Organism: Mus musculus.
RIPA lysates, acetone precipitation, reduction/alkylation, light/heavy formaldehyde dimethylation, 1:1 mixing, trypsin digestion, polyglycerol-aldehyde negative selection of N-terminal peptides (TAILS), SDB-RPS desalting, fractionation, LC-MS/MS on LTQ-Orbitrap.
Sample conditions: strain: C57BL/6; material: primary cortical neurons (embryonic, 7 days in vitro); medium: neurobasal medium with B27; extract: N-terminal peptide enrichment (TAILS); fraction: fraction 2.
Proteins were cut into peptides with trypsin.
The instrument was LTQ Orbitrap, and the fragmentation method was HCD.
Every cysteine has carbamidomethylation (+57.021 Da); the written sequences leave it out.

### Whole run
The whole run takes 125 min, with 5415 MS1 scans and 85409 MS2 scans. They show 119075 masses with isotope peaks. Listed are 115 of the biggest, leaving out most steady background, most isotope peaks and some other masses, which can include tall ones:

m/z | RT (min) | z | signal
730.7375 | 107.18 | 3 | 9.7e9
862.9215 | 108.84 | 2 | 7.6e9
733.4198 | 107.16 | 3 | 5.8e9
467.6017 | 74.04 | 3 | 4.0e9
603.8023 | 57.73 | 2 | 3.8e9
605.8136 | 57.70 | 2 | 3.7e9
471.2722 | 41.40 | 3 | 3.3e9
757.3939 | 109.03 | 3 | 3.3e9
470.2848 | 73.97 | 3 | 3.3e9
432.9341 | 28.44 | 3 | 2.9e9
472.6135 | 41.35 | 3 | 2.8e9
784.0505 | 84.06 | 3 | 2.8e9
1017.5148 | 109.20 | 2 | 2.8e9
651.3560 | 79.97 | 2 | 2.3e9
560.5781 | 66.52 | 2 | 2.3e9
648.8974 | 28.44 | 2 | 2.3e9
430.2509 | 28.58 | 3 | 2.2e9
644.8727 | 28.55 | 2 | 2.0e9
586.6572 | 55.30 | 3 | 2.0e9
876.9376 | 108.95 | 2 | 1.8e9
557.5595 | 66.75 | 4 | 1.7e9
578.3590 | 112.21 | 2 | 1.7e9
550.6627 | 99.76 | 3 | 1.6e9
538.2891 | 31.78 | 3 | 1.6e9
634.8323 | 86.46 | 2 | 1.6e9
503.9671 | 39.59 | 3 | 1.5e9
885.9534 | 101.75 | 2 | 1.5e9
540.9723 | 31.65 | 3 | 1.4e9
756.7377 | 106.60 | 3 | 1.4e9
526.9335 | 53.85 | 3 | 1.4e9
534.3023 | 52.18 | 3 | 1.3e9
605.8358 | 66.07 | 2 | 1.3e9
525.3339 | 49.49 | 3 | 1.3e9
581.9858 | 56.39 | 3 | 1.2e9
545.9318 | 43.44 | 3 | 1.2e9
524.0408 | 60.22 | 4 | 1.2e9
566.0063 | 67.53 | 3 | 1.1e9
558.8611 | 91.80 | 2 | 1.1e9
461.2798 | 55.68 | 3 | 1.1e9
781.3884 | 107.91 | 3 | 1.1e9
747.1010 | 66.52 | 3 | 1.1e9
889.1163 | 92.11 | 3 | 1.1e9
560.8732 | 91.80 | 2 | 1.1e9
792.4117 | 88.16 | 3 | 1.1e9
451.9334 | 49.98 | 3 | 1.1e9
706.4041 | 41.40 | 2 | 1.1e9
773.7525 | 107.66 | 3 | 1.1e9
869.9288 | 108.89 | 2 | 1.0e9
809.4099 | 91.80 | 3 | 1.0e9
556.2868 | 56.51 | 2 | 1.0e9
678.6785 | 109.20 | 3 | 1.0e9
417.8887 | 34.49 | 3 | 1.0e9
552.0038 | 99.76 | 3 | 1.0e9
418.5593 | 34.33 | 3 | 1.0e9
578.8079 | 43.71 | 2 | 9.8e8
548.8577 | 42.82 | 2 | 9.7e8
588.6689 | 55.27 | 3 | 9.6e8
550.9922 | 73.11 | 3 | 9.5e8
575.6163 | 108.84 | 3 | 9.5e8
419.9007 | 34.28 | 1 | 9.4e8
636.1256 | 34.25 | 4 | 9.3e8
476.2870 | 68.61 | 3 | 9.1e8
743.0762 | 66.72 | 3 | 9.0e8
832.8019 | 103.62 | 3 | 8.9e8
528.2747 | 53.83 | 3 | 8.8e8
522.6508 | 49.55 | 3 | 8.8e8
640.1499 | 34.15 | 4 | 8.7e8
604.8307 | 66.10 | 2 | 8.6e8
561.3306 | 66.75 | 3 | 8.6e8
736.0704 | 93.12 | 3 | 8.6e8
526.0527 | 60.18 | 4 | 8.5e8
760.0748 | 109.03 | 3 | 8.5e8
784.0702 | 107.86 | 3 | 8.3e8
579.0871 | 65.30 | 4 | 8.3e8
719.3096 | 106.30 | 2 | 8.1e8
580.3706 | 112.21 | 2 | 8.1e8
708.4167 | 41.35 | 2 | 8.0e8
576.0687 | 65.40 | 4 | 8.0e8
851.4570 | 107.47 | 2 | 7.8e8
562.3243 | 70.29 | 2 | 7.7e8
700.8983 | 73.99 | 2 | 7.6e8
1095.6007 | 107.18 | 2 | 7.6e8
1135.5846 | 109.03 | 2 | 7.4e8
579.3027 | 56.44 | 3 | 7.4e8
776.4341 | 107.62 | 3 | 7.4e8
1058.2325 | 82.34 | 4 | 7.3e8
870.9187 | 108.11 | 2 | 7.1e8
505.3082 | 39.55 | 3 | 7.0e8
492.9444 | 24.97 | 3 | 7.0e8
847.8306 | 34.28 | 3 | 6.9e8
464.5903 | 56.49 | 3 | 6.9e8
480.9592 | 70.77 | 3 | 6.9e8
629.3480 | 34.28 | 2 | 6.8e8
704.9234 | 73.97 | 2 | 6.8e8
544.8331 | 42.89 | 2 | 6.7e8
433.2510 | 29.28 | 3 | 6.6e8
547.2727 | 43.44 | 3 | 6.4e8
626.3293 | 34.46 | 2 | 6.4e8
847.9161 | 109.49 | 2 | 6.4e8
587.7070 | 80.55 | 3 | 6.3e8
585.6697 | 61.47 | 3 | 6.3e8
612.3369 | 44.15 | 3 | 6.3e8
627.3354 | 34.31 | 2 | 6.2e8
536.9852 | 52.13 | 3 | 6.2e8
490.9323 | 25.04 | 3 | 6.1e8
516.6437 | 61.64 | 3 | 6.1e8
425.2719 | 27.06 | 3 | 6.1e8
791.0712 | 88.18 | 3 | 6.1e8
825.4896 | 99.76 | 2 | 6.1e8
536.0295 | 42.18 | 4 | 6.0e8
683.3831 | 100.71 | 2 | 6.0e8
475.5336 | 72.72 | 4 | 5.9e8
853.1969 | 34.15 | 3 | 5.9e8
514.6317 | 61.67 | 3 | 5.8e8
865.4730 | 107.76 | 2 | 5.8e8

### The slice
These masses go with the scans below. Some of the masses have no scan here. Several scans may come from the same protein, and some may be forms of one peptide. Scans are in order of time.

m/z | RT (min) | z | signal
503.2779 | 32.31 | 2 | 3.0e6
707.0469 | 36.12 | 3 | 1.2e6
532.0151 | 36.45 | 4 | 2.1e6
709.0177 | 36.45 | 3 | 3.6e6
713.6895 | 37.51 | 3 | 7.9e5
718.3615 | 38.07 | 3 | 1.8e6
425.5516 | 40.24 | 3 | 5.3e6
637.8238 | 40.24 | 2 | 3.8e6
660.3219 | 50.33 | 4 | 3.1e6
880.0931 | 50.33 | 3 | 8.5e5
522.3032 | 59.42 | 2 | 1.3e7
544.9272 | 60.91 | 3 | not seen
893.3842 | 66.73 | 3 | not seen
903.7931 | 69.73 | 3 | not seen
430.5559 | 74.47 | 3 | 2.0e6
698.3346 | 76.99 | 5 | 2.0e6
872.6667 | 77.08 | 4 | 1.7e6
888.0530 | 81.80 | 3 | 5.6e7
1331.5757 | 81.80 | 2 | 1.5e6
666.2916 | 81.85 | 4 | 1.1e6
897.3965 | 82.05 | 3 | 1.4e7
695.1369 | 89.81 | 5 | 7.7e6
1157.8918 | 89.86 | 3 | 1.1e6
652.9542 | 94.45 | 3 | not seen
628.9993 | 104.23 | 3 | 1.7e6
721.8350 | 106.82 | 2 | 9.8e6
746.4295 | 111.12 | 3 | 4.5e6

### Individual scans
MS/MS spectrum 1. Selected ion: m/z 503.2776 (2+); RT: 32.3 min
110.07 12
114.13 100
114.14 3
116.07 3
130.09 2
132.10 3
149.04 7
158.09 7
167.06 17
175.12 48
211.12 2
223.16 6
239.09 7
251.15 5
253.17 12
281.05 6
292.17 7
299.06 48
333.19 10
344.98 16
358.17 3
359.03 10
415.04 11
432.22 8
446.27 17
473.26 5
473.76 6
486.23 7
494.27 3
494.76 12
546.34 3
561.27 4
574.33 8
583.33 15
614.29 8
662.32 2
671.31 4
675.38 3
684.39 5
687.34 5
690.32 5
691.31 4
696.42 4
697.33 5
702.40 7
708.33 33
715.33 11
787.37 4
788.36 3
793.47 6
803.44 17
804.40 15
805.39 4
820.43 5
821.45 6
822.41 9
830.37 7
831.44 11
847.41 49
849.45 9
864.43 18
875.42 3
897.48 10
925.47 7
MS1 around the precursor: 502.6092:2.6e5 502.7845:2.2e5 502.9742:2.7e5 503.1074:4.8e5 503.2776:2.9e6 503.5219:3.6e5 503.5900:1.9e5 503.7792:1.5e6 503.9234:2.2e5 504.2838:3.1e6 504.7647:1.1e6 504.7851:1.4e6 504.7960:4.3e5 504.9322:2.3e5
Interpreted peaks:
- y(1), 175.12
- y(3), 432.22
- y(4), 561.27
- y(5), 708.33
- y(6), 864.43
- b(4), 574.33
- b(5), 702.40
- b(6), 831.44
- y(1)-NH3, 158.09
- y(5)-H2O, 690.32
- y(5)-NH3, 691.31
- y(6)-NH3, 847.41
- b(5)-H2O, 684.39
- a(1), 114.13
- a(4), 546.34
- a(6), 803.44
- precursor-H2O++, 494.27
- precursor-NH3++, 494.76
Putative peptide: [Dimethyl]-LRFEQER - high

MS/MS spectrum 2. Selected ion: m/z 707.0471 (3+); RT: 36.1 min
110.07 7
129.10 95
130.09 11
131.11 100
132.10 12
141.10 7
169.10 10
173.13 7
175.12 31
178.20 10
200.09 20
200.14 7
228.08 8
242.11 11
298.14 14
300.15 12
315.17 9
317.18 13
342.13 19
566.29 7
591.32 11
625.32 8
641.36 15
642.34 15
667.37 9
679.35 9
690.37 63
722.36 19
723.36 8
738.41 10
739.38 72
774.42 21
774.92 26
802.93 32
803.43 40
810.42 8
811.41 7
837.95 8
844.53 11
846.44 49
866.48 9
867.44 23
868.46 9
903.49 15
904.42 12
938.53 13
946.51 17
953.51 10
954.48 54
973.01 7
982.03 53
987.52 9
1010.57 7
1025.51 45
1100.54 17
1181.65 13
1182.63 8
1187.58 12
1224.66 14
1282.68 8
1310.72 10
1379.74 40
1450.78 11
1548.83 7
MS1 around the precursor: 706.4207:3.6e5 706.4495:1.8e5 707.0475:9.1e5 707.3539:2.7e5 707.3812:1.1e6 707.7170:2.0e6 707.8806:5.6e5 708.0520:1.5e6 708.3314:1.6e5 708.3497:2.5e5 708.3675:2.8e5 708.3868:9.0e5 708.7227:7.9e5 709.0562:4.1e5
Interpreted peaks:
- y(1), 175.12
- y(6), 642.34
- y(7), 739.38
- y(8), 810.42
- y(9), 867.44
- y(10), 954.48
- y(11), 1025.51
- y(12), 1181.65
- y(12)++, 591.32
- y(13), 1282.68
- y(14), 1379.74
- y(14)++, 690.37
- y(15), 1450.78
- y(16)++, 774.42
- y(17)++, 802.93
- y(18)++, 846.44
- y(20)++, 946.51
- y(21)++, 982.03
- b(3), 315.17
- b(21)++, 973.01
- y(7)-NH3, 722.36
- b(3)-NH3, 298.14
- a(1), 129.10
- a(2), 200.14
- internal-PA-CO, 141.10
- internal-PA, 169.10
- internal-SGP, 242.11
- y(16)++ iso1, 774.92
- y(17)++ iso1, 803.43
Putative peptide: [Dimethyl]-QASISGPAPTK[Dimethyl]ASGAPPGGQQR - high

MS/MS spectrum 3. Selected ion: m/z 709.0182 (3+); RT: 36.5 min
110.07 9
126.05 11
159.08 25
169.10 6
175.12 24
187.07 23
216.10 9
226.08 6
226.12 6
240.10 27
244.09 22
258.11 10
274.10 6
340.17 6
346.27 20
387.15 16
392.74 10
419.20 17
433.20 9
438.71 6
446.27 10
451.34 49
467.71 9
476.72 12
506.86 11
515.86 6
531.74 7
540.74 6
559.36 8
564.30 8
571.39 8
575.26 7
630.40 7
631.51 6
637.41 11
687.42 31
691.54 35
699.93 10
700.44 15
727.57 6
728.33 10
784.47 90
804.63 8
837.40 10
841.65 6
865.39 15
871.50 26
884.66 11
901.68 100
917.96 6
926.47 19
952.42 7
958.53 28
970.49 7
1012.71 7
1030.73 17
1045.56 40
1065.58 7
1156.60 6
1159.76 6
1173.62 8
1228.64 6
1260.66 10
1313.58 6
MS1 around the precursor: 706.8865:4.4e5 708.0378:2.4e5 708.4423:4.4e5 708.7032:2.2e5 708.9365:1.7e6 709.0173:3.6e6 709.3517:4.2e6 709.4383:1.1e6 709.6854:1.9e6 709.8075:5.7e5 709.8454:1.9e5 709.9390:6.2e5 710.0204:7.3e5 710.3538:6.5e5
Interpreted peaks:
- y(1), 175.12
- y(4), 446.27
- y(5), 559.36
- y(6), 630.40
- y(7), 687.42
- y(8), 784.47
- y(8)++, 392.74
- y(9), 871.50
- y(10), 958.53
- y(11), 1045.56
- y(12), 1173.62
- y(13), 1260.66
- y(19)++, 926.47
- b(2), 187.07
- b(3), 274.10
- b(8), 728.33
- b(9), 865.39
- b(9)++, 433.20
- b(10), 952.42
- b(10)++, 476.72
- b(11)++, 540.74
- y(12)-NH3, 1156.60
- y(19)-NH3++, 917.96
- b(10)-H2O++, 467.71
- b(11)-H2O++, 531.74
- b(12)-H2O++, 575.26
- a(2), 159.08
- a(9), 837.40
- internal-SQ, 216.10
- internal-PGA, 226.12
- imm(H), 110.07
Putative peptide: DASPGRGSHSQSSSPGALTLGR - very high

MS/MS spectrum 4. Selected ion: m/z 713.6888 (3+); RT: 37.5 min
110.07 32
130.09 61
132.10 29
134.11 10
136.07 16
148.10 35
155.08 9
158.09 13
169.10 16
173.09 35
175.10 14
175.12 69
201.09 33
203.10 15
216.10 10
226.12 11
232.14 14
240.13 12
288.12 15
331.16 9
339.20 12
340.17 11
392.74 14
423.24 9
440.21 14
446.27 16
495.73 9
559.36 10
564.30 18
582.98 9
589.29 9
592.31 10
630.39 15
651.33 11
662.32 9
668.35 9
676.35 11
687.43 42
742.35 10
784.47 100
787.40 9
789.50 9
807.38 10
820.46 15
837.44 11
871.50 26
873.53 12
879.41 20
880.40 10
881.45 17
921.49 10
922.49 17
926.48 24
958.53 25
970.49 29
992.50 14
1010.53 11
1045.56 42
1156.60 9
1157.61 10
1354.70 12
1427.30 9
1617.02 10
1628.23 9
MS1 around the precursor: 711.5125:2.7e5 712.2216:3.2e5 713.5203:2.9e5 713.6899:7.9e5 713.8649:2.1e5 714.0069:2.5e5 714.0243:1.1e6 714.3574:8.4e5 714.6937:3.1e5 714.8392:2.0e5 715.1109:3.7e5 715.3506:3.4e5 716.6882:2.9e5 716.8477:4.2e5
Interpreted peaks: no assignments
Putative peptide: no confident match

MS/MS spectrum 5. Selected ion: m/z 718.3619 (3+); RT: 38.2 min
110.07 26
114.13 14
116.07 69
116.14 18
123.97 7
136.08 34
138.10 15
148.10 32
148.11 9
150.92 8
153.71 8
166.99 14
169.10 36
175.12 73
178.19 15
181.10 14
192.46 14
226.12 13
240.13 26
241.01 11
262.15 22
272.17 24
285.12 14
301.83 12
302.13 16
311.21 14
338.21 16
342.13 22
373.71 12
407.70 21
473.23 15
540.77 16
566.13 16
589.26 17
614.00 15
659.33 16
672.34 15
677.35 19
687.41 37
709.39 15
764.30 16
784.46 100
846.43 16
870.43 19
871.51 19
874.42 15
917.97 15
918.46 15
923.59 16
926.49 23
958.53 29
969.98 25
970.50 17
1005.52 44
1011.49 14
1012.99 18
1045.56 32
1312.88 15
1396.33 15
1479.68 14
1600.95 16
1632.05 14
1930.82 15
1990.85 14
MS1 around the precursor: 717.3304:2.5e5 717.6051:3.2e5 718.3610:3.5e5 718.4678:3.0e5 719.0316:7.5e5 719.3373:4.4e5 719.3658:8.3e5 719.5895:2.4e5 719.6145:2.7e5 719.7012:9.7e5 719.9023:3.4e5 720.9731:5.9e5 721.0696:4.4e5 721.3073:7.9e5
Interpreted peaks:
- y(1), 175.12
- y(7), 687.41
- y(8), 784.46
- y(9), 871.51
- y(10), 958.53
- y(11), 1045.56
- y(19)++, 926.49
- y(20)++, 969.98
- y(21)++, 1005.52
- b(3), 302.13
- y(19)-NH3++, 917.97
- b(12)-H2O++, 589.26
- a(1), 116.07
- internal-PGA, 226.12
- imm(H), 110.07
Putative peptide: [Dimethyl]-DASPGRGSHSQSSSPGALTLGR - low

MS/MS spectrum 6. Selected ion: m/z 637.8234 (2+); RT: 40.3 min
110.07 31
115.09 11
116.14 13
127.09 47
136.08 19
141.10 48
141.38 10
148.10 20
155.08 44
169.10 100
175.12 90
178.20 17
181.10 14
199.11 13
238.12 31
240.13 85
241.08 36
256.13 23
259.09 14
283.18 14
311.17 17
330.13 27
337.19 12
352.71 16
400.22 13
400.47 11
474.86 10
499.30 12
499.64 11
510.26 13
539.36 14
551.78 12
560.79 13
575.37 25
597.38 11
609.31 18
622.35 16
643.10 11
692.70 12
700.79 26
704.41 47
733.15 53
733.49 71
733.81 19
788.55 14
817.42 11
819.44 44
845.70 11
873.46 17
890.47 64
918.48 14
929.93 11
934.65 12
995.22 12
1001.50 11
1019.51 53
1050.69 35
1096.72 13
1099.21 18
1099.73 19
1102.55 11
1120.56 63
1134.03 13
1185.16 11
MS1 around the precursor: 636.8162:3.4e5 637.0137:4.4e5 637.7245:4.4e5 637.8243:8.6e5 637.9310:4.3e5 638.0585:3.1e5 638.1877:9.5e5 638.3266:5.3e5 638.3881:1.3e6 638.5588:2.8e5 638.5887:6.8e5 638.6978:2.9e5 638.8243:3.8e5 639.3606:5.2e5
Interpreted peaks:
- y(1), 175.12
- y(4), 575.37
- y(5), 704.41
- y(5)++, 352.71
- y(6), 819.44
- y(7), 890.47
- y(8), 1019.51
- y(8)++, 510.26
- y(9), 1120.56
- y(9)++, 560.79
- y(10)++, 609.31
- b(2), 155.08
- b(3), 256.13
- y(7)-NH3, 873.46
- y(8)-H2O, 1001.50
- y(9)-H2O, 1102.55
- y(9)-H2O++, 551.78
- b(3)-H2O, 238.12
- a(2), 127.09
Putative peptide: GPTEADELMK[Dimethyl]R - high

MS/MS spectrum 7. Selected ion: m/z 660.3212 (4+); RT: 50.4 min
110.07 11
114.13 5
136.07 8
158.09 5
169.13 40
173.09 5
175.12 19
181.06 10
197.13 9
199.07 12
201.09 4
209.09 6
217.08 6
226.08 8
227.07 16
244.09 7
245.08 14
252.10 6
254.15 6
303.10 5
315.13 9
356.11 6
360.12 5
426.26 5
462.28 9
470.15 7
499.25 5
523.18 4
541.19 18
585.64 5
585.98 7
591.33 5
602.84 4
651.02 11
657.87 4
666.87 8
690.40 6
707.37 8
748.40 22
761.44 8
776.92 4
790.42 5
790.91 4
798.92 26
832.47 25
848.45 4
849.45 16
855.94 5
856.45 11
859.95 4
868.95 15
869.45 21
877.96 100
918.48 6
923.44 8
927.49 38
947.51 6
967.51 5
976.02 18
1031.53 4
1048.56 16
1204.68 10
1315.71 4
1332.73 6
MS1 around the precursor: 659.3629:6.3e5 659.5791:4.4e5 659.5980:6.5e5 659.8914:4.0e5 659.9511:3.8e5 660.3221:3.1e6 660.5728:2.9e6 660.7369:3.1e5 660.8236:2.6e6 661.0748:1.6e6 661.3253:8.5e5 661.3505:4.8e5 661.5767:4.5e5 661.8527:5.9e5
Interpreted peaks:
- y(1), 175.12
- y(3), 462.28
- y(4), 591.33
- y(5), 690.40
- y(6), 761.44
- y(7), 832.47
- y(10), 1204.68
- y(10)++, 602.84
- y(11), 1332.73
- y(11)++, 666.87
- y(12)++, 748.40
- y(13)++, 798.92
- y(14)++, 849.45
- y(15)++, 877.96
- y(15)+++, 585.64
- y(16)++, 927.49
- y(17)++, 976.02
- y(17)+++, 651.02
- b(2), 245.08
- y(1)-NH3, 158.09
- y(11)-NH3, 1315.71
- y(11)-H2O++, 657.87
- y(13)-NH3++, 790.42
- y(15)-H2O++, 868.95
- y(15)-NH3++, 869.45
- y(16)-H2O++, 918.48
- y(17)-NH3++, 967.51
- b(2)-H2O, 227.07
- b(3)-H2O, 356.11
- b(4)-H2O, 470.15
- b(5)-H2O, 541.19
- a(2), 217.08
- internal-PV-CO, 169.13
- internal-AE-CO, 173.09
- internal-PV, 197.13
- internal-AE, 201.09
- internal-EN-H2O, 226.08
- internal-EN, 244.09
- internal-PVG, 254.15
- internal-ENA, 315.13
- imm(Y), 136.07
- y(15)+++ iso1, 585.98
Putative peptide: EDENAEPVGTTYQK[Dimethyl]TDAAVEMK[Dimethyl]R - high

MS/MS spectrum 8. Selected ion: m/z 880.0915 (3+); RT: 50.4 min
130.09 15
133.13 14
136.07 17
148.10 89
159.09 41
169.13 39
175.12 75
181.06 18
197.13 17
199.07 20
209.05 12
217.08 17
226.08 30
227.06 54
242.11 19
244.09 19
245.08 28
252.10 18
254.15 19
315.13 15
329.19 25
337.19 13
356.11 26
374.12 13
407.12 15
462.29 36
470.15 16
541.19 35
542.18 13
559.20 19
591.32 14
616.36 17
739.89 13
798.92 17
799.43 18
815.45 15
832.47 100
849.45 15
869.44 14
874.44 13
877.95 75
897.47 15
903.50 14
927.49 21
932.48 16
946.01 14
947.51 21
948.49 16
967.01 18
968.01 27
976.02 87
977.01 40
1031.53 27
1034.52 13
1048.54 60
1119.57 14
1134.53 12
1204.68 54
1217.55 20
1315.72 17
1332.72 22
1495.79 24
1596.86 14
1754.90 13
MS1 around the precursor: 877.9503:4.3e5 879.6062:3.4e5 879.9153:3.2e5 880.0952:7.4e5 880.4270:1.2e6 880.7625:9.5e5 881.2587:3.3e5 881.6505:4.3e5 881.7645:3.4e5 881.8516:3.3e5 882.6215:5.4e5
The same neutral mass as scan 7, in a different charge state and at about the same time. Shared peaks include that scan's y(7), y(10), y(11), y(13)++, y(14)++, y(15)++, y(16)++ and y(17)++.
Interpreted peaks:
- y(1), 175.12
- y(3), 462.29
- y(4), 591.32
- y(7), 832.47
- y(8), 947.51
- y(9), 1048.54
- y(10), 1204.68
- y(11), 1332.72
- y(12), 1495.79
- y(13), 1596.86
- y(13)++, 798.92
- y(14)++, 849.45
- y(15), 1754.90
- y(15)++, 877.95
- y(16)++, 927.49
- y(17)++, 976.02
- b(2), 245.08
- b(3), 374.12
- b(5), 559.20
- y(5)-NH3++, 337.19
- y(7)-NH3, 815.45
- y(9)-NH3, 1031.53
- y(11)-NH3, 1315.72
- y(12)-NH3++, 739.89
- y(15)-NH3++, 869.44
- y(17)-H2O++, 967.01
- b(2)-H2O, 227.06
- b(3)-H2O, 356.11
- b(4)-H2O, 470.15
- b(5)-H2O, 541.19
- b(5)-NH3, 542.18
- a(2), 217.08
- internal-PV-CO, 169.13
- internal-PV, 197.13
- internal-EN-H2O, 226.08
- internal-EN, 244.09
- internal-PVG, 254.15
- internal-ENA, 315.13
- imm(Y), 136.07
Putative peptide: EDENAEPVGTTYQK[Dimethyl]TDAAVEMK[Dimethyl]R - high

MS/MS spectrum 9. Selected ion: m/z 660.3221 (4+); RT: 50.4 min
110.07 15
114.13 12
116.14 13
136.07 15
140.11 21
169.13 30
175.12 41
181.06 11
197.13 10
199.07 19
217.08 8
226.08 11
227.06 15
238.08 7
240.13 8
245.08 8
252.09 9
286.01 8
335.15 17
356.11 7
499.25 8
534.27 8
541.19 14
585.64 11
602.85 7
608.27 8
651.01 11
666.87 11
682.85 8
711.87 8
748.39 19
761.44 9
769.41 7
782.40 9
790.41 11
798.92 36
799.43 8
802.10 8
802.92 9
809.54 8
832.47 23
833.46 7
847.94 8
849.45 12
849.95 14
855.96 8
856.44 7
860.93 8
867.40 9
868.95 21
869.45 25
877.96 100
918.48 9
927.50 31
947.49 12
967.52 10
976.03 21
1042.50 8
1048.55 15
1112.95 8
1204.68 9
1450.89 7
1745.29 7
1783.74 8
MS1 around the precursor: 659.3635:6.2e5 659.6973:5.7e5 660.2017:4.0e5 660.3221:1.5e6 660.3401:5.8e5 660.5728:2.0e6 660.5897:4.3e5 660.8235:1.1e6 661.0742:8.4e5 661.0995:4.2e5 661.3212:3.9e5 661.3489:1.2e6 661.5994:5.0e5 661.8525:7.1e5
The same precursor as scan 7 and at about the same time. Shared peaks include scan 7's y(12)++, y(13)++, y(14)++, y(15)++, y(15)+++, y(16)++, y(17)++ and y(17)+++.
Interpreted peaks:
- y(1), 175.12
- y(6), 761.44
- y(7), 832.47
- y(8), 947.49
- y(9), 1048.55
- y(10), 1204.68
- y(10)++, 602.85
- y(11)++, 666.87
- y(12)++, 748.39
- y(13)++, 798.92
- y(14)++, 849.45
- y(15)++, 877.96
- y(15)+++, 585.64
- y(16)++, 927.50
- y(17)++, 976.03
- y(17)+++, 651.01
- b(2), 245.08
- y(13)-NH3++, 790.41
- y(15)-H2O++, 868.95
- y(15)-NH3++, 869.45
- y(16)-H2O++, 918.48
- y(17)-NH3++, 967.52
- b(2)-H2O, 227.06
- b(3)-H2O, 356.11
- b(5)-H2O, 541.19
- a(2), 217.08
- internal-PV-CO, 169.13
- internal-PV, 197.13
- imm(Y), 136.07
- y(14)++ iso1, 849.95
Putative peptide: EDENAEPVGTTYQK[Dimethyl]TDAAVEMK[Dimethyl]R - high

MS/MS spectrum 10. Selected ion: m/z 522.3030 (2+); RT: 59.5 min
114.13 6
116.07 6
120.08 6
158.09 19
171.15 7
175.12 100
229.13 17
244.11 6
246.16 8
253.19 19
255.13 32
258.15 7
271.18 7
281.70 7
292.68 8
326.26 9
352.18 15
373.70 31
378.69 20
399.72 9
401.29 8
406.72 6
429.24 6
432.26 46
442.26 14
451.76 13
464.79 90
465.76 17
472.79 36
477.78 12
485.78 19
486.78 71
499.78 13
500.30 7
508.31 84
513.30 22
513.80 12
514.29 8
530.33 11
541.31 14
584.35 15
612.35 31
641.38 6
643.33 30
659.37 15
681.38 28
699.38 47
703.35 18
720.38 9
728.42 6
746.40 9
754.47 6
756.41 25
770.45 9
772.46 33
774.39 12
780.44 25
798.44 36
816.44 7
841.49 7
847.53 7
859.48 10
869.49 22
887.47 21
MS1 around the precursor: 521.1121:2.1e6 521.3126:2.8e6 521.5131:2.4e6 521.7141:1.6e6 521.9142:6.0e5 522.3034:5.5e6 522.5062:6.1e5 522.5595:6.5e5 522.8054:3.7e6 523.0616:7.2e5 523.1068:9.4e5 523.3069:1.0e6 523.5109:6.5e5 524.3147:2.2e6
Interpreted peaks:
- y(1), 175.12
- y(3), 401.29
- y(4), 530.33
- y(5), 659.37
- y(6), 772.46
- y(7), 859.48
- y(8)++, 486.78
- b(5), 514.29
- b(6), 643.33
- b(7), 756.41
- b(8), 869.49
- y(1)-NH3, 158.09
- y(2)-NH3, 271.18
- y(8)-H2O++, 477.78
- a(7), 728.42
- precursor-H2O++, 513.30
- precursor-NH3++, 513.80
Putative peptide: ALSLEEILR - high

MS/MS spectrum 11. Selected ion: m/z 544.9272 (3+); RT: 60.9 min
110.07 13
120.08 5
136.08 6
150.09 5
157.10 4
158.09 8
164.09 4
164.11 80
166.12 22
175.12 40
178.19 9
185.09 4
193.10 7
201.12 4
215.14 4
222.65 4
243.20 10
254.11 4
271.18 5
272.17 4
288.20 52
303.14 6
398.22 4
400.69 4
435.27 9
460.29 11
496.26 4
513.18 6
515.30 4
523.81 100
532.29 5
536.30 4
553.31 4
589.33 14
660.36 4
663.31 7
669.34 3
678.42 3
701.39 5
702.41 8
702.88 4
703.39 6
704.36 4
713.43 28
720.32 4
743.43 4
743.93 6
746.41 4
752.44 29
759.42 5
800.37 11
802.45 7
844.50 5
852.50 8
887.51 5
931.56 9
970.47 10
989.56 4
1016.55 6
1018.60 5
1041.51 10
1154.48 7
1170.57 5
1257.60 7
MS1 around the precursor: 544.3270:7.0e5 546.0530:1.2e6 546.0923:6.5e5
Interpreted peaks:
- y(1), 175.12
- y(2), 288.20
- y(5), 663.31
- y(6), 800.37
- y(6)++, 400.69
- y(9), 1041.51
- y(10), 1170.57
- y(11), 1257.60
- b(7), 720.32
- b(9), 970.47
- y(1)-NH3, 158.09
- y(2)-NH3, 271.18
- a(1), 164.11
- internal-HEMD, 513.18
- imm(H), 110.07
- imm(Y), 136.08
Putative peptide: [Dimethyl]-YSPSEAGLHEMDIR - high

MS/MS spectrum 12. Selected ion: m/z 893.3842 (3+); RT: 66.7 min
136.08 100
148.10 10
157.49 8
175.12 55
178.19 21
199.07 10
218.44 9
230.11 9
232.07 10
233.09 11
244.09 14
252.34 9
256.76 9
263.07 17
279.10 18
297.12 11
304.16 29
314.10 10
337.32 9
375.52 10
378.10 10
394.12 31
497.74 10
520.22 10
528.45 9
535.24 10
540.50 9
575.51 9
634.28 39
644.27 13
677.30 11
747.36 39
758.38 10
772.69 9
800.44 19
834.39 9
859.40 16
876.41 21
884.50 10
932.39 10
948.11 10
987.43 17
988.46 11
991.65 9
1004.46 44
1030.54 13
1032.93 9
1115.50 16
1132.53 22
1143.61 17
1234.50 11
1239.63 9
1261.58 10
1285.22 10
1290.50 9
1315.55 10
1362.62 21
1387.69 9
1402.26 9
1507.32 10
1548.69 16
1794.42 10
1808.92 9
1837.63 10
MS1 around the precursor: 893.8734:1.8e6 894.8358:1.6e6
Interpreted peaks: no assignments
Putative peptide: not identified

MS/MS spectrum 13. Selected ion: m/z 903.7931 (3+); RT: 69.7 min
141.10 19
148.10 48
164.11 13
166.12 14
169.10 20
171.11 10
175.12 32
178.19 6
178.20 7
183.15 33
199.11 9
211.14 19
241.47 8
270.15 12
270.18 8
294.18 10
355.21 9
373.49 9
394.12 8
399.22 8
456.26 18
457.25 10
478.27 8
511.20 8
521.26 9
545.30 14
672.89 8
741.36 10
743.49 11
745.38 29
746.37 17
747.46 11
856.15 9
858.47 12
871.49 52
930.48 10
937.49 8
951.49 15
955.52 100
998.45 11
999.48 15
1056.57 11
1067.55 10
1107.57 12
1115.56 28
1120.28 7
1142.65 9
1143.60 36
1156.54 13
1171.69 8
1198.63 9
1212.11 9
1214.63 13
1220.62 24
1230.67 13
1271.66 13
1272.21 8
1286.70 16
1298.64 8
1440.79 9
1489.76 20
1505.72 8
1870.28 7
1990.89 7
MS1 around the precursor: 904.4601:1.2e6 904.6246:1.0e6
Interpreted peaks:
- y(1), 175.12
- y(4), 545.30
- y(6), 745.38
- y(7), 858.47
- y(8), 955.52
- y(8)++, 478.27
- y(9), 1056.57
- y(10), 1143.60
- y(11), 1214.63
- y(14), 1489.76
- y(21)++, 1115.56
- b(2), 169.10
- b(3), 270.15
- b(12), 1220.62
- y(12)-NH3, 1298.64
- y(23)-NH3++, 1212.11
- a(2), 141.10
- internal-PT-CO, 171.11
- internal-PI-CO, 183.15
- internal-PT, 199.11
- internal-PI, 211.14
- internal-PTR, 355.21
- internal-STPI, 399.22
Putative peptide: APTPIPTRSPSDSSTASTPIAEQIER - high

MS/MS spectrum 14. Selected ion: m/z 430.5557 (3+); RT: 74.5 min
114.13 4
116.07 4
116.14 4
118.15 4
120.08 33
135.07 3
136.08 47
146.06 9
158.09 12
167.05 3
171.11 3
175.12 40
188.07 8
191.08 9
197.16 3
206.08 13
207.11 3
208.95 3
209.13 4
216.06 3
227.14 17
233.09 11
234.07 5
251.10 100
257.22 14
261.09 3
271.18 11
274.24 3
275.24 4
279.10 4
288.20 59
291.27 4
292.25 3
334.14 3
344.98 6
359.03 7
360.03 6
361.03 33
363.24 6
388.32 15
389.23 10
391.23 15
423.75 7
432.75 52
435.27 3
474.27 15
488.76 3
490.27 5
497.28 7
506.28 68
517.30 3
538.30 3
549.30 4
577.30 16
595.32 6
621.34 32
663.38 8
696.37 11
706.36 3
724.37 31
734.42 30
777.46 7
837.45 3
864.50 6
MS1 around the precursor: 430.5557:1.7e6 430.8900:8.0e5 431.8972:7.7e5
Interpreted peaks:
- y(1), 175.12
- y(2), 288.20
- y(3)++, 209.13
- y(4), 474.27
- y(5), 621.34
- y(6), 777.46
- y(6)++, 389.23
- y(7), 864.50
- y(7)++, 432.75
- y(8)++, 506.28
- b(2), 279.10
- y(1)-NH3, 158.09
- y(2)-NH3, 271.18
- y(7)-H2O++, 423.75
- y(8)-H2O++, 497.28
- b(2)-H2O, 261.09
- a(2), 251.10
- internal-FGE, 334.14
- internal-FSK[Dimethyl], 391.23
- internal-K[Dimethyl]FGE, 490.27
- internal-FSK[Dimethyl]F, 538.30
- imm(F), 120.08
- imm(Y), 136.08
Putative peptide: DYFSK[Dimethyl]FGEIR - high

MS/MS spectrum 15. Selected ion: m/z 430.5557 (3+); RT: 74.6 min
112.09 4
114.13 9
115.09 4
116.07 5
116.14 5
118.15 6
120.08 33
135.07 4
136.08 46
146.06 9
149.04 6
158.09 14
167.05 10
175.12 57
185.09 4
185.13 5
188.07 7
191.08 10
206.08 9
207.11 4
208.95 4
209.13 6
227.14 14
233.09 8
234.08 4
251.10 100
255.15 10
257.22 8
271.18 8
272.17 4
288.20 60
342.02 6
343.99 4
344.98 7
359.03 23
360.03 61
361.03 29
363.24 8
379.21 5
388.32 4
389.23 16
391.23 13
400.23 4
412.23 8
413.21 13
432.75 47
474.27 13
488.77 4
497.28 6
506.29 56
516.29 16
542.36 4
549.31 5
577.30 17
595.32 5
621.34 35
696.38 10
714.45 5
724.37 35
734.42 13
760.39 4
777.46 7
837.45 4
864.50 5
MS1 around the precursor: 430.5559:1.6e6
The same precursor as scan 14 and at about the same time. Recurring here: scan 14's y(3)++, y(4), y(5), y(6), y(6)++, y(7), y(7)++ and y(8)++.
Interpreted peaks:
- y(1), 175.12
- y(2), 288.20
- y(3)++, 209.13
- y(4), 474.27
- y(5), 621.34
- y(6), 777.46
- y(6)++, 389.23
- y(7), 864.50
- y(7)++, 432.75
- y(8)++, 506.29
- y(1)-NH3, 158.09
- y(2)-NH3, 271.18
- y(8)-H2O++, 497.28
- a(2), 251.10
- internal-FSK[Dimethyl], 391.23
- imm(R-NH3), 112.09
- imm(F), 120.08
- imm(Y), 136.08
Putative peptide: DYFSK[Dimethyl]FGEIR - high

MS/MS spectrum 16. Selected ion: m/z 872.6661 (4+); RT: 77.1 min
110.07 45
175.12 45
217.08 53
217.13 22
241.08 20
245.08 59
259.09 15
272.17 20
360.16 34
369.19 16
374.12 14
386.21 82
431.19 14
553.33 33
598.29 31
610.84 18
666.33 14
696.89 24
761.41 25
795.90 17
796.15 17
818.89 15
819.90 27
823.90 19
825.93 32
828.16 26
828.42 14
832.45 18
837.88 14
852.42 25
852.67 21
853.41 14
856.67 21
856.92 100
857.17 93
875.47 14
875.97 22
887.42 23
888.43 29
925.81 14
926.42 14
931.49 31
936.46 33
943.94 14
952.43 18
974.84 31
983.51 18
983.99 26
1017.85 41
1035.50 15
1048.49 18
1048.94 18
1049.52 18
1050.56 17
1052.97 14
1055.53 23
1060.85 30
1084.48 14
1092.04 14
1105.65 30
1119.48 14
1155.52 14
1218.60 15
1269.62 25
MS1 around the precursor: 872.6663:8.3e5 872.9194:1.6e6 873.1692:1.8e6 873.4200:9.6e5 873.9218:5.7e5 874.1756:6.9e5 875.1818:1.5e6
Interpreted peaks:
- y(1), 175.12
- y(2), 272.17
- y(3), 386.21
- y(5), 598.29
- y(13)++, 696.89
- y(14)++, 761.41
- y(15)++, 825.93
- y(16)++, 875.47
- y(18)++, 983.51
- b(2), 245.08
- b(3), 374.12
- b(19)++, 1119.48
- y(3)-NH3, 369.19
- y(8)-NH3, 936.46
- a(2), 217.08
- y(16)++ iso1, 875.97
Putative peptide: DEEEESQM[Oxidation]K[Dimethyl]K[Dimethyl]SESEVEEAAAIIAQRPDNPR - very low

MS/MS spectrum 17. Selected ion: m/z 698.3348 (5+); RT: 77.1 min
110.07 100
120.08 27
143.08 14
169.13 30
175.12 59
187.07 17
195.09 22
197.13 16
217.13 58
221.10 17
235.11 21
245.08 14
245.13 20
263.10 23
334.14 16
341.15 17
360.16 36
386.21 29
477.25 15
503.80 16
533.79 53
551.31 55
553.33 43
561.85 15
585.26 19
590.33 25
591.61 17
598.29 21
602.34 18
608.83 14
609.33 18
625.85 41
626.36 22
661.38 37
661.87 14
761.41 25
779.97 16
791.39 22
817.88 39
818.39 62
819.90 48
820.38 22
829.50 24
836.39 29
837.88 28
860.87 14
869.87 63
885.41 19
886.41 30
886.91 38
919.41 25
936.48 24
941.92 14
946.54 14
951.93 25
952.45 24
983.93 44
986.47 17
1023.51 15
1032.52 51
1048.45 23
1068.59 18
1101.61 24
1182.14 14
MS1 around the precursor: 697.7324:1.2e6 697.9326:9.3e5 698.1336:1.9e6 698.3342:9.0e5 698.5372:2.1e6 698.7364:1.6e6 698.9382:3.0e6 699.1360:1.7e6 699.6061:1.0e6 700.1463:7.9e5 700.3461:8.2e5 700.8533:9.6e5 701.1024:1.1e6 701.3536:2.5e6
Interpreted peaks:
- y(1), 175.12
- y(3), 386.21
- y(5), 598.29
- y(8)++, 477.25
- y(9)++, 533.79
- y(10)++, 590.33
- y(11)++, 625.85
- y(12)++, 661.38
- y(14)++, 761.41
- b(2), 245.08
- b(14)++, 869.87
- b(15)++, 919.41
- b(16)++, 983.93
- b(17)++, 1048.45
- y(8)-NH3, 936.48
- b(14)-H2O++, 860.87
Putative peptide: DEEEESQM[Oxidation]K[Dimethyl]K[Dimethyl]SESEVEEAAAIIAQRPDNPR - very low

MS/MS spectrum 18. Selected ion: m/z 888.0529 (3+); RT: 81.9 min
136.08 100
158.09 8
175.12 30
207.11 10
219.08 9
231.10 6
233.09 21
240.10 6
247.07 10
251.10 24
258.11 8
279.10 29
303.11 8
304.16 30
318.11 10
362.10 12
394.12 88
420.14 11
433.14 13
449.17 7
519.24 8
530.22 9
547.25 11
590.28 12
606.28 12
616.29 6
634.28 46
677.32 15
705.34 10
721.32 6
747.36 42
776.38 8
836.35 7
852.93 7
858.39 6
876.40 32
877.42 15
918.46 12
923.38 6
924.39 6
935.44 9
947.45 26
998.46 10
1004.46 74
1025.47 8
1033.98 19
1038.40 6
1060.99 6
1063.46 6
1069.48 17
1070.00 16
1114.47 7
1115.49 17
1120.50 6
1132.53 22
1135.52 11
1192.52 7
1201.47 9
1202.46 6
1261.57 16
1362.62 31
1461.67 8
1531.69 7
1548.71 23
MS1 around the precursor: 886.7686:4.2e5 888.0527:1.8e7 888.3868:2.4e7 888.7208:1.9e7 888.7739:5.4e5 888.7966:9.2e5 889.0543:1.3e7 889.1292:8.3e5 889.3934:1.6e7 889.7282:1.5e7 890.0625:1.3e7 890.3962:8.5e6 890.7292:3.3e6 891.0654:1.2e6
Interpreted peaks:
- y(1), 175.12
- y(2), 304.16
- y(4), 547.25
- y(5), 634.28
- y(6), 747.36
- y(7), 876.40
- y(8), 947.45
- y(9), 1004.46
- y(10), 1132.53
- y(11), 1261.57
- y(12), 1362.62
- y(13), 1461.67
- y(14), 1548.71
- y(15)++, 852.93
- y(16)++, 918.46
- y(17)++, 998.46
- y(18)++, 1033.98
- y(21)++, 1192.52
- b(2), 279.10
- b(3), 394.12
- b(10), 1201.47
- b(20)++, 1115.49
- y(1)-NH3, 158.09
- y(4)-NH3, 530.22
- y(7)-H2O, 858.39
- y(14)-NH3, 1531.69
- y(18)-NH3++, 1025.47
- y(19)-NH3++, 1060.99
- a(2), 251.10
- internal-DM-CO, 219.08
- internal-TE, 231.10
- internal-EQ-H2O, 240.10
- internal-DM, 247.07
- internal-EQ, 258.11
- internal-AAC, 303.11
- internal-DMA, 318.11
- internal-DDM, 362.10
- internal-DDMA, 433.14
- internal-ACMK[Dimethyl], 519.24
- imm(Y), 136.08
Putative peptide: YDDMAACMK[Dimethyl]SVTEQGAELSNEER - high

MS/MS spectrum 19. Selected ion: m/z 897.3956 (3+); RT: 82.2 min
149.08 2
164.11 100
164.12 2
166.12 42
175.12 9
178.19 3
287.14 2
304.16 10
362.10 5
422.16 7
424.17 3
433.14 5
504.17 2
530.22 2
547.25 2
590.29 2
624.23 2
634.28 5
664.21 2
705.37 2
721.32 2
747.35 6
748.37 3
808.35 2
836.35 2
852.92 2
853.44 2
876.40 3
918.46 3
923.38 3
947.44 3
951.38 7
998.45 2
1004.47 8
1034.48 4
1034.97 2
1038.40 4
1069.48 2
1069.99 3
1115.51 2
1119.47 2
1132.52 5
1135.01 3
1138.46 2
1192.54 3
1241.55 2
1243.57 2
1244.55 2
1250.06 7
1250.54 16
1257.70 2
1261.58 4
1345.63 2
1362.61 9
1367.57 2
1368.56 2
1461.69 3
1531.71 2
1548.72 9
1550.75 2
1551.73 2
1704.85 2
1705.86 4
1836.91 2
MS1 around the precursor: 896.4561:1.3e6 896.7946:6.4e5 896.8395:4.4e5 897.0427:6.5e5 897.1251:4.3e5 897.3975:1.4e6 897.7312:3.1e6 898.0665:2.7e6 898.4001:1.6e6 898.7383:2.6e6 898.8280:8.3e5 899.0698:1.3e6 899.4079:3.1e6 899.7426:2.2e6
Compared with scan 18, this peptide measures about 28.03 Da heavier. The peaks in common include scan 18's y(11), y(12), y(13), y(14), y(15)++, y(16)++, y(17)++ and y(21)++. Shifted by that mass: scan 18's b(3) to 422.16.
Interpreted peaks:
- y(1), 175.12
- y(2), 304.16
- y(4), 547.25
- y(5), 634.28
- y(6), 747.35
- y(7), 876.40
- y(8), 947.44
- y(9), 1004.47
- y(10), 1132.52
- y(11), 1261.58
- y(12), 1362.61
- y(13), 1461.69
- y(14), 1548.72
- y(15), 1704.85
- y(15)++, 852.92
- y(16)++, 918.46
- y(17)++, 998.45
- y(19)++, 1069.48
- y(20)++, 1135.01
- y(21)++, 1192.54
- y(22)++, 1250.06
- b(3), 422.16
- b(5), 624.23
- y(2)-NH3, 287.14
- y(4)-NH3, 530.22
- y(10)-NH3, 1115.51
- y(11)-H2O, 1243.57
- y(11)-NH3, 1244.55
- y(14)-NH3, 1531.71
- y(22)-NH3++, 1241.55
- a(1), 164.11
- internal-DDM, 362.10
- internal-DDMA, 433.14
- y(15) iso1, 1705.86
Putative peptide: [Dimethyl]-YDDMAACMK[Dimethyl]SVTEQGAELSNEER - high

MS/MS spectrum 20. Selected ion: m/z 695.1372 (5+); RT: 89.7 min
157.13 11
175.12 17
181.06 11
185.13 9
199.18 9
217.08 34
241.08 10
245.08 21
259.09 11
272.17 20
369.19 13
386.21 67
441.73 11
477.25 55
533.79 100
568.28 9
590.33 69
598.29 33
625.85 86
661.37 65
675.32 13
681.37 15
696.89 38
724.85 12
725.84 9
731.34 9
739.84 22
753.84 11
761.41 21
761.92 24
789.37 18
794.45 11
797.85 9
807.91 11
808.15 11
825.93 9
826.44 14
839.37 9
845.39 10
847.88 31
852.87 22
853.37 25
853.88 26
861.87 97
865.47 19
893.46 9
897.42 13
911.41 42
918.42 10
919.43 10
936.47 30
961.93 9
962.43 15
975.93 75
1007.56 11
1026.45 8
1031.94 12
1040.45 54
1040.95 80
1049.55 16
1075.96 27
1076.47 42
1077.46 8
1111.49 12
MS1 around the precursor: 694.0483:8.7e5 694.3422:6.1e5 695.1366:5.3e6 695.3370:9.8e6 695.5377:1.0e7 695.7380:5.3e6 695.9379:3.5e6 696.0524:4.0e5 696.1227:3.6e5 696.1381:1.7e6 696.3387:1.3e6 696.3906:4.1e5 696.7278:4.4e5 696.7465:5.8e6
Interpreted peaks:
- y(1), 175.12
- y(2), 272.17
- y(3), 386.21
- y(5), 598.29
- y(7)++, 441.73
- y(8)++, 477.25
- y(9)++, 533.79
- y(10)++, 590.33
- y(11)++, 625.85
- y(12)++, 661.37
- y(13)++, 696.89
- y(14)++, 761.41
- y(15)++, 825.93
- b(2), 245.08
- b(12)++, 753.84
- b(14)++, 861.87
- b(15)++, 911.41
- b(16)++, 975.93
- b(17)++, 1040.45
- b(18)++, 1075.96
- b(19)++, 1111.49
- y(3)-NH3, 369.19
- y(8)-NH3, 936.47
- y(9)-NH3, 1049.55
- b(14)-H2O++, 852.87
- b(17)-NH3++, 1031.94
- a(2), 217.08
- internal-AI-CO, 157.13
- internal-AI, 185.13
- internal-EE-H2O, 241.08
- internal-EE, 259.09
- y(14)++ iso1, 761.92
- b(14)-H2O++ iso1, 853.37
- b(17)++ iso1, 1040.95
- b(18)++ iso1, 1076.47
Putative peptide: DEEEESQMK[Dimethyl]K[Dimethyl]SESEVEEAAAIIAQRPDNPR - moderate

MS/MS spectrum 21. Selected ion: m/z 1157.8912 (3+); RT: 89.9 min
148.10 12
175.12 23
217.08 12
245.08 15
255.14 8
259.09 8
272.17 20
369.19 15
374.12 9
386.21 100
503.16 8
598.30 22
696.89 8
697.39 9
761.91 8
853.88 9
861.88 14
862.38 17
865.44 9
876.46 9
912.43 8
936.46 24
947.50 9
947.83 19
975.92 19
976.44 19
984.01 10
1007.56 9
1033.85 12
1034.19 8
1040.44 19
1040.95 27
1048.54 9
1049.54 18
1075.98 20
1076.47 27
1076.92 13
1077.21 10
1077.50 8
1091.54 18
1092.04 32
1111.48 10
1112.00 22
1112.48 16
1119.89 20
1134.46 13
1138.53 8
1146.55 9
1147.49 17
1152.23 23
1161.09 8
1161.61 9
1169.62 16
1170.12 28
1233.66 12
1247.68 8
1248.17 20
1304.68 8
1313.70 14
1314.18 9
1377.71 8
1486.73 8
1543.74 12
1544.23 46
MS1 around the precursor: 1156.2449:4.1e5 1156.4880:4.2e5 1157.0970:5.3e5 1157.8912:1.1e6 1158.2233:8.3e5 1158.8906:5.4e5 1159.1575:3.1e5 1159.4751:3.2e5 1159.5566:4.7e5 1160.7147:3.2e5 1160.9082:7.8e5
Interpreted peaks:
- y(1), 175.12
- y(2), 272.17
- y(3), 386.21
- y(5), 598.30
- y(13)++, 696.89
- y(20)++, 1091.54
- y(21)++, 1169.62
- y(22)++, 1247.68
- b(2), 245.08
- b(3), 374.12
- b(4), 503.16
- b(9), 1134.46
- b(14)++, 861.88
- b(16)++, 975.92
- b(17)++, 1040.44
- b(18)++, 1075.98
- b(19)++, 1111.48
- b(27)++, 1543.74
- y(2)-NH3, 255.14
- y(3)-NH3, 369.19
- y(7)-NH3, 865.44
- y(8)-NH3, 936.46
- y(9)-NH3, 1049.54
- y(11)-NH3, 1233.66
- y(21)-NH3++, 1161.09
- a(2), 217.08
- precursor-NH3+++, 1152.23
- internal-EE, 259.09
- y(13)++ iso1, 697.39
- b(14)++ iso1, 862.38
- b(17)++ iso1, 1040.95
- y(20)++ iso1, 1092.04
- y(21)++ iso1, 1170.12
Putative peptide: DEEEESQMK[Dimethyl]K[Dimethyl]SESEVEEAAAIIAQRPDNPR - moderate

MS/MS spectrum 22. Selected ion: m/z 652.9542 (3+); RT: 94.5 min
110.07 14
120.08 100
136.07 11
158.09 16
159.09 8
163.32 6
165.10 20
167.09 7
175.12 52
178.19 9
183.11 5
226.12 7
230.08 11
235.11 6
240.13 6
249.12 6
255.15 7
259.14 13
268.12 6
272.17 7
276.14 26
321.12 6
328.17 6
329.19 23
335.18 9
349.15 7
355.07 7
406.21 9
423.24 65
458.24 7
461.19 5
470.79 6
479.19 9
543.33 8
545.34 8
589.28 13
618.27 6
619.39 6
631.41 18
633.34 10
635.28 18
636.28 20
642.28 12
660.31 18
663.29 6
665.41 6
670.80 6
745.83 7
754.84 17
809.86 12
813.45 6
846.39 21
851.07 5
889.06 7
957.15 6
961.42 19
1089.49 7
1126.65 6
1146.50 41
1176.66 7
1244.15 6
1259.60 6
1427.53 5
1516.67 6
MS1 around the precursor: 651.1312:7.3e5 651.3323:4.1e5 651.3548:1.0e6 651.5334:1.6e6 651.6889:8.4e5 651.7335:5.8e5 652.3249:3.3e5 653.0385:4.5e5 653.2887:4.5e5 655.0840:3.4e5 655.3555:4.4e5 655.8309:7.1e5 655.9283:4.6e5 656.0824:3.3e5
Interpreted peaks:
- y(1), 175.12
- y(2), 272.17
- y(3), 329.19
- y(3)++, 165.10
- y(4), 458.24
- y(5), 589.28
- y(6), 660.31
- y(7), 846.39
- y(8), 961.42
- y(9), 1089.49
- y(10), 1146.50
- y(11)++, 642.28
- y(12)++, 670.80
- y(14)++, 754.84
- b(2), 321.12
- y(1)-NH3, 158.09
- y(2)-NH3, 255.15
- y(14)-H2O++, 745.83
- y(15)-H2O++, 809.86
- internal-QP, 226.12
- internal-FQ, 276.14
- imm(H), 110.07
- imm(F), 120.08
- imm(W), 159.09
Putative peptide: [Acetyl]-MFQPAGHGQDWAMEGPR - very high

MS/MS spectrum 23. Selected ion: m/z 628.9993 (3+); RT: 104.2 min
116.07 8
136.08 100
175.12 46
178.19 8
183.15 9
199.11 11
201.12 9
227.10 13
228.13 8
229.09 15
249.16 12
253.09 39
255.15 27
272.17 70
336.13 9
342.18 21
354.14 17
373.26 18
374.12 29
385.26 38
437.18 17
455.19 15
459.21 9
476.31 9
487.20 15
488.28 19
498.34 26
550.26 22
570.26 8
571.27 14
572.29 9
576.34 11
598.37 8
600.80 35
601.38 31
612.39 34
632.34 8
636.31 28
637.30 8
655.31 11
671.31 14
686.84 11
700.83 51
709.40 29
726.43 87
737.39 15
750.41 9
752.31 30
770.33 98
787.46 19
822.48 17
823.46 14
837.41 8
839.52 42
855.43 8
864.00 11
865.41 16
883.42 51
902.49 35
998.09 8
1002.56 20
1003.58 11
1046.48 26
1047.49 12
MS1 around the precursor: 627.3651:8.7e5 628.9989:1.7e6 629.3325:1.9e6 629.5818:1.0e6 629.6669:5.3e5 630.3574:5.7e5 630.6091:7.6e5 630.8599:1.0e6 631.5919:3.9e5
Interpreted peaks:
- y(1), 175.12
- y(2), 272.17
- y(3), 385.26
- y(4), 498.34
- y(5), 612.39
- y(6), 726.43
- y(7), 839.52
- b(2), 253.09
- b(3), 354.14
- b(4), 455.19
- b(6), 655.31
- b(7), 770.33
- b(8), 883.42
- b(9), 1046.48
- y(2)-NH3, 255.15
- y(6)-NH3, 709.40
- y(7)-NH3, 822.48
- b(3)-H2O, 336.13
- b(4)-H2O, 437.18
- b(5)-H2O, 550.26
- b(8)-H2O, 865.41
- b(10)-H2O++, 571.27
- a(8), 855.43
- internal-LS, 201.12
- internal-LN, 228.13
- internal-NN, 229.09
- internal-LNN, 342.18
- imm(Y), 136.08
Putative peptide: DHTTLSDIYLNNIIPR - very high

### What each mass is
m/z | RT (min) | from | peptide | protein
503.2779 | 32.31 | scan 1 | [Dimethyl]-LRFEQER | Dbn1 (or a close relative)
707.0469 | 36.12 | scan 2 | [Dimethyl]-QASISGPAPTK[Dimethyl]ASGAPPGGQQR | Syn1
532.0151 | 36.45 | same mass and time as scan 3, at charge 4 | DASPGRGSHSQSSSPGALTLGR | Syn1
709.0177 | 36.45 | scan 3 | DASPGRGSHSQSSSPGALTLGR | Syn1
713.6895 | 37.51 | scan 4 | unknown | -
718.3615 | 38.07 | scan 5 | [Dimethyl]-DASPGRGSHSQSSSPGALTLGR (only a guess) | Syn1, if the peptide is right
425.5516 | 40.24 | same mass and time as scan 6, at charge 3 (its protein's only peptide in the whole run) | GPTEADELMK[Dimethyl]R | G6pdx (rests on one peptide)
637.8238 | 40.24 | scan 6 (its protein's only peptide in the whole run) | GPTEADELMK[Dimethyl]R | G6pdx (rests on one peptide)
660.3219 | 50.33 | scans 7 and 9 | EDENAEPVGTTYQK[Dimethyl]TDAAVEMK[Dimethyl]R | Dbn1
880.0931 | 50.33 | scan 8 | EDENAEPVGTTYQK[Dimethyl]TDAAVEMK[Dimethyl]R | Dbn1
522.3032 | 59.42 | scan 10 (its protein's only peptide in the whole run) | ALSLEEILR | Spire1 (rests on one peptide)
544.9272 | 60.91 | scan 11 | [Dimethyl]-YSPSEAGLHEMDIR | Flna
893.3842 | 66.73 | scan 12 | unknown | -
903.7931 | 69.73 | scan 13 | APTPIPTRSPSDSSTASTPIAEQIER | Dbn1
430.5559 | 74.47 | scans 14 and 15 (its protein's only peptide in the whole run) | DYFSK[Dimethyl]FGEIR | Msi2 (rests on one peptide)
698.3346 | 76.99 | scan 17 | DEEEESQM[Oxidation]K[Dimethyl]K[Dimethyl]SESEVEEAAAIIAQRPDNPR (only a guess) | Dbn1, if the peptide is right
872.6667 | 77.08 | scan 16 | DEEEESQM[Oxidation]K[Dimethyl]K[Dimethyl]SESEVEEAAAIIAQRPDNPR (only a guess) | Dbn1, if the peptide is right
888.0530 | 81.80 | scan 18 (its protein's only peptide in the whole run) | YDDMAACMK[Dimethyl]SVTEQGAELSNEER | Ywhaz (rests on one peptide)
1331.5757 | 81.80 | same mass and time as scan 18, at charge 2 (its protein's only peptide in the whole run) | YDDMAACMK[Dimethyl]SVTEQGAELSNEER | Ywhaz (rests on one peptide)
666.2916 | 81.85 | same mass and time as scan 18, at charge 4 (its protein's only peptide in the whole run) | YDDMAACMK[Dimethyl]SVTEQGAELSNEER | Ywhaz (rests on one peptide)
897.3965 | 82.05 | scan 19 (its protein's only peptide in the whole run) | [Dimethyl]-YDDMAACMK[Dimethyl]SVTEQGAELSNEER | Ywhaz (rests on one peptide)
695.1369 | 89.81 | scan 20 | DEEEESQMK[Dimethyl]K[Dimethyl]SESEVEEAAAIIAQRPDNPR (uncertain) | Dbn1, if the peptide is right
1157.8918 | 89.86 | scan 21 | DEEEESQMK[Dimethyl]K[Dimethyl]SESEVEEAAAIIAQRPDNPR (uncertain) | Dbn1, if the peptide is right
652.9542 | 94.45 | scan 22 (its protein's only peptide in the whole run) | [Acetyl]-MFQPAGHGQDWAMEGPR | Nfkbia (rests on one peptide)
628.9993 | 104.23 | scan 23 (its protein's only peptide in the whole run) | DHTTLSDIYLNNIIPR | Srgap2 (rests on one peptide)
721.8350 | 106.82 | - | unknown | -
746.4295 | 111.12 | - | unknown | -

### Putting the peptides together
- Scans 1, 7, 8, 9 and 13: 3 peptides of Drebrin (Dbn1, Q9QXS6). These scans cover residues 152-174, 204-210 and 377-402 of its 706 residues. 1 of the peptides could also come from a close relative. Scans 16, 17, 20 and 21 may belong here too.
- Scans 2 and 3: 2 peptides of Synapsin-1 (Syn1, O88935). These scans cover residues 425-446 and 566-587 of its 706 residues. Scan 5 may belong here too.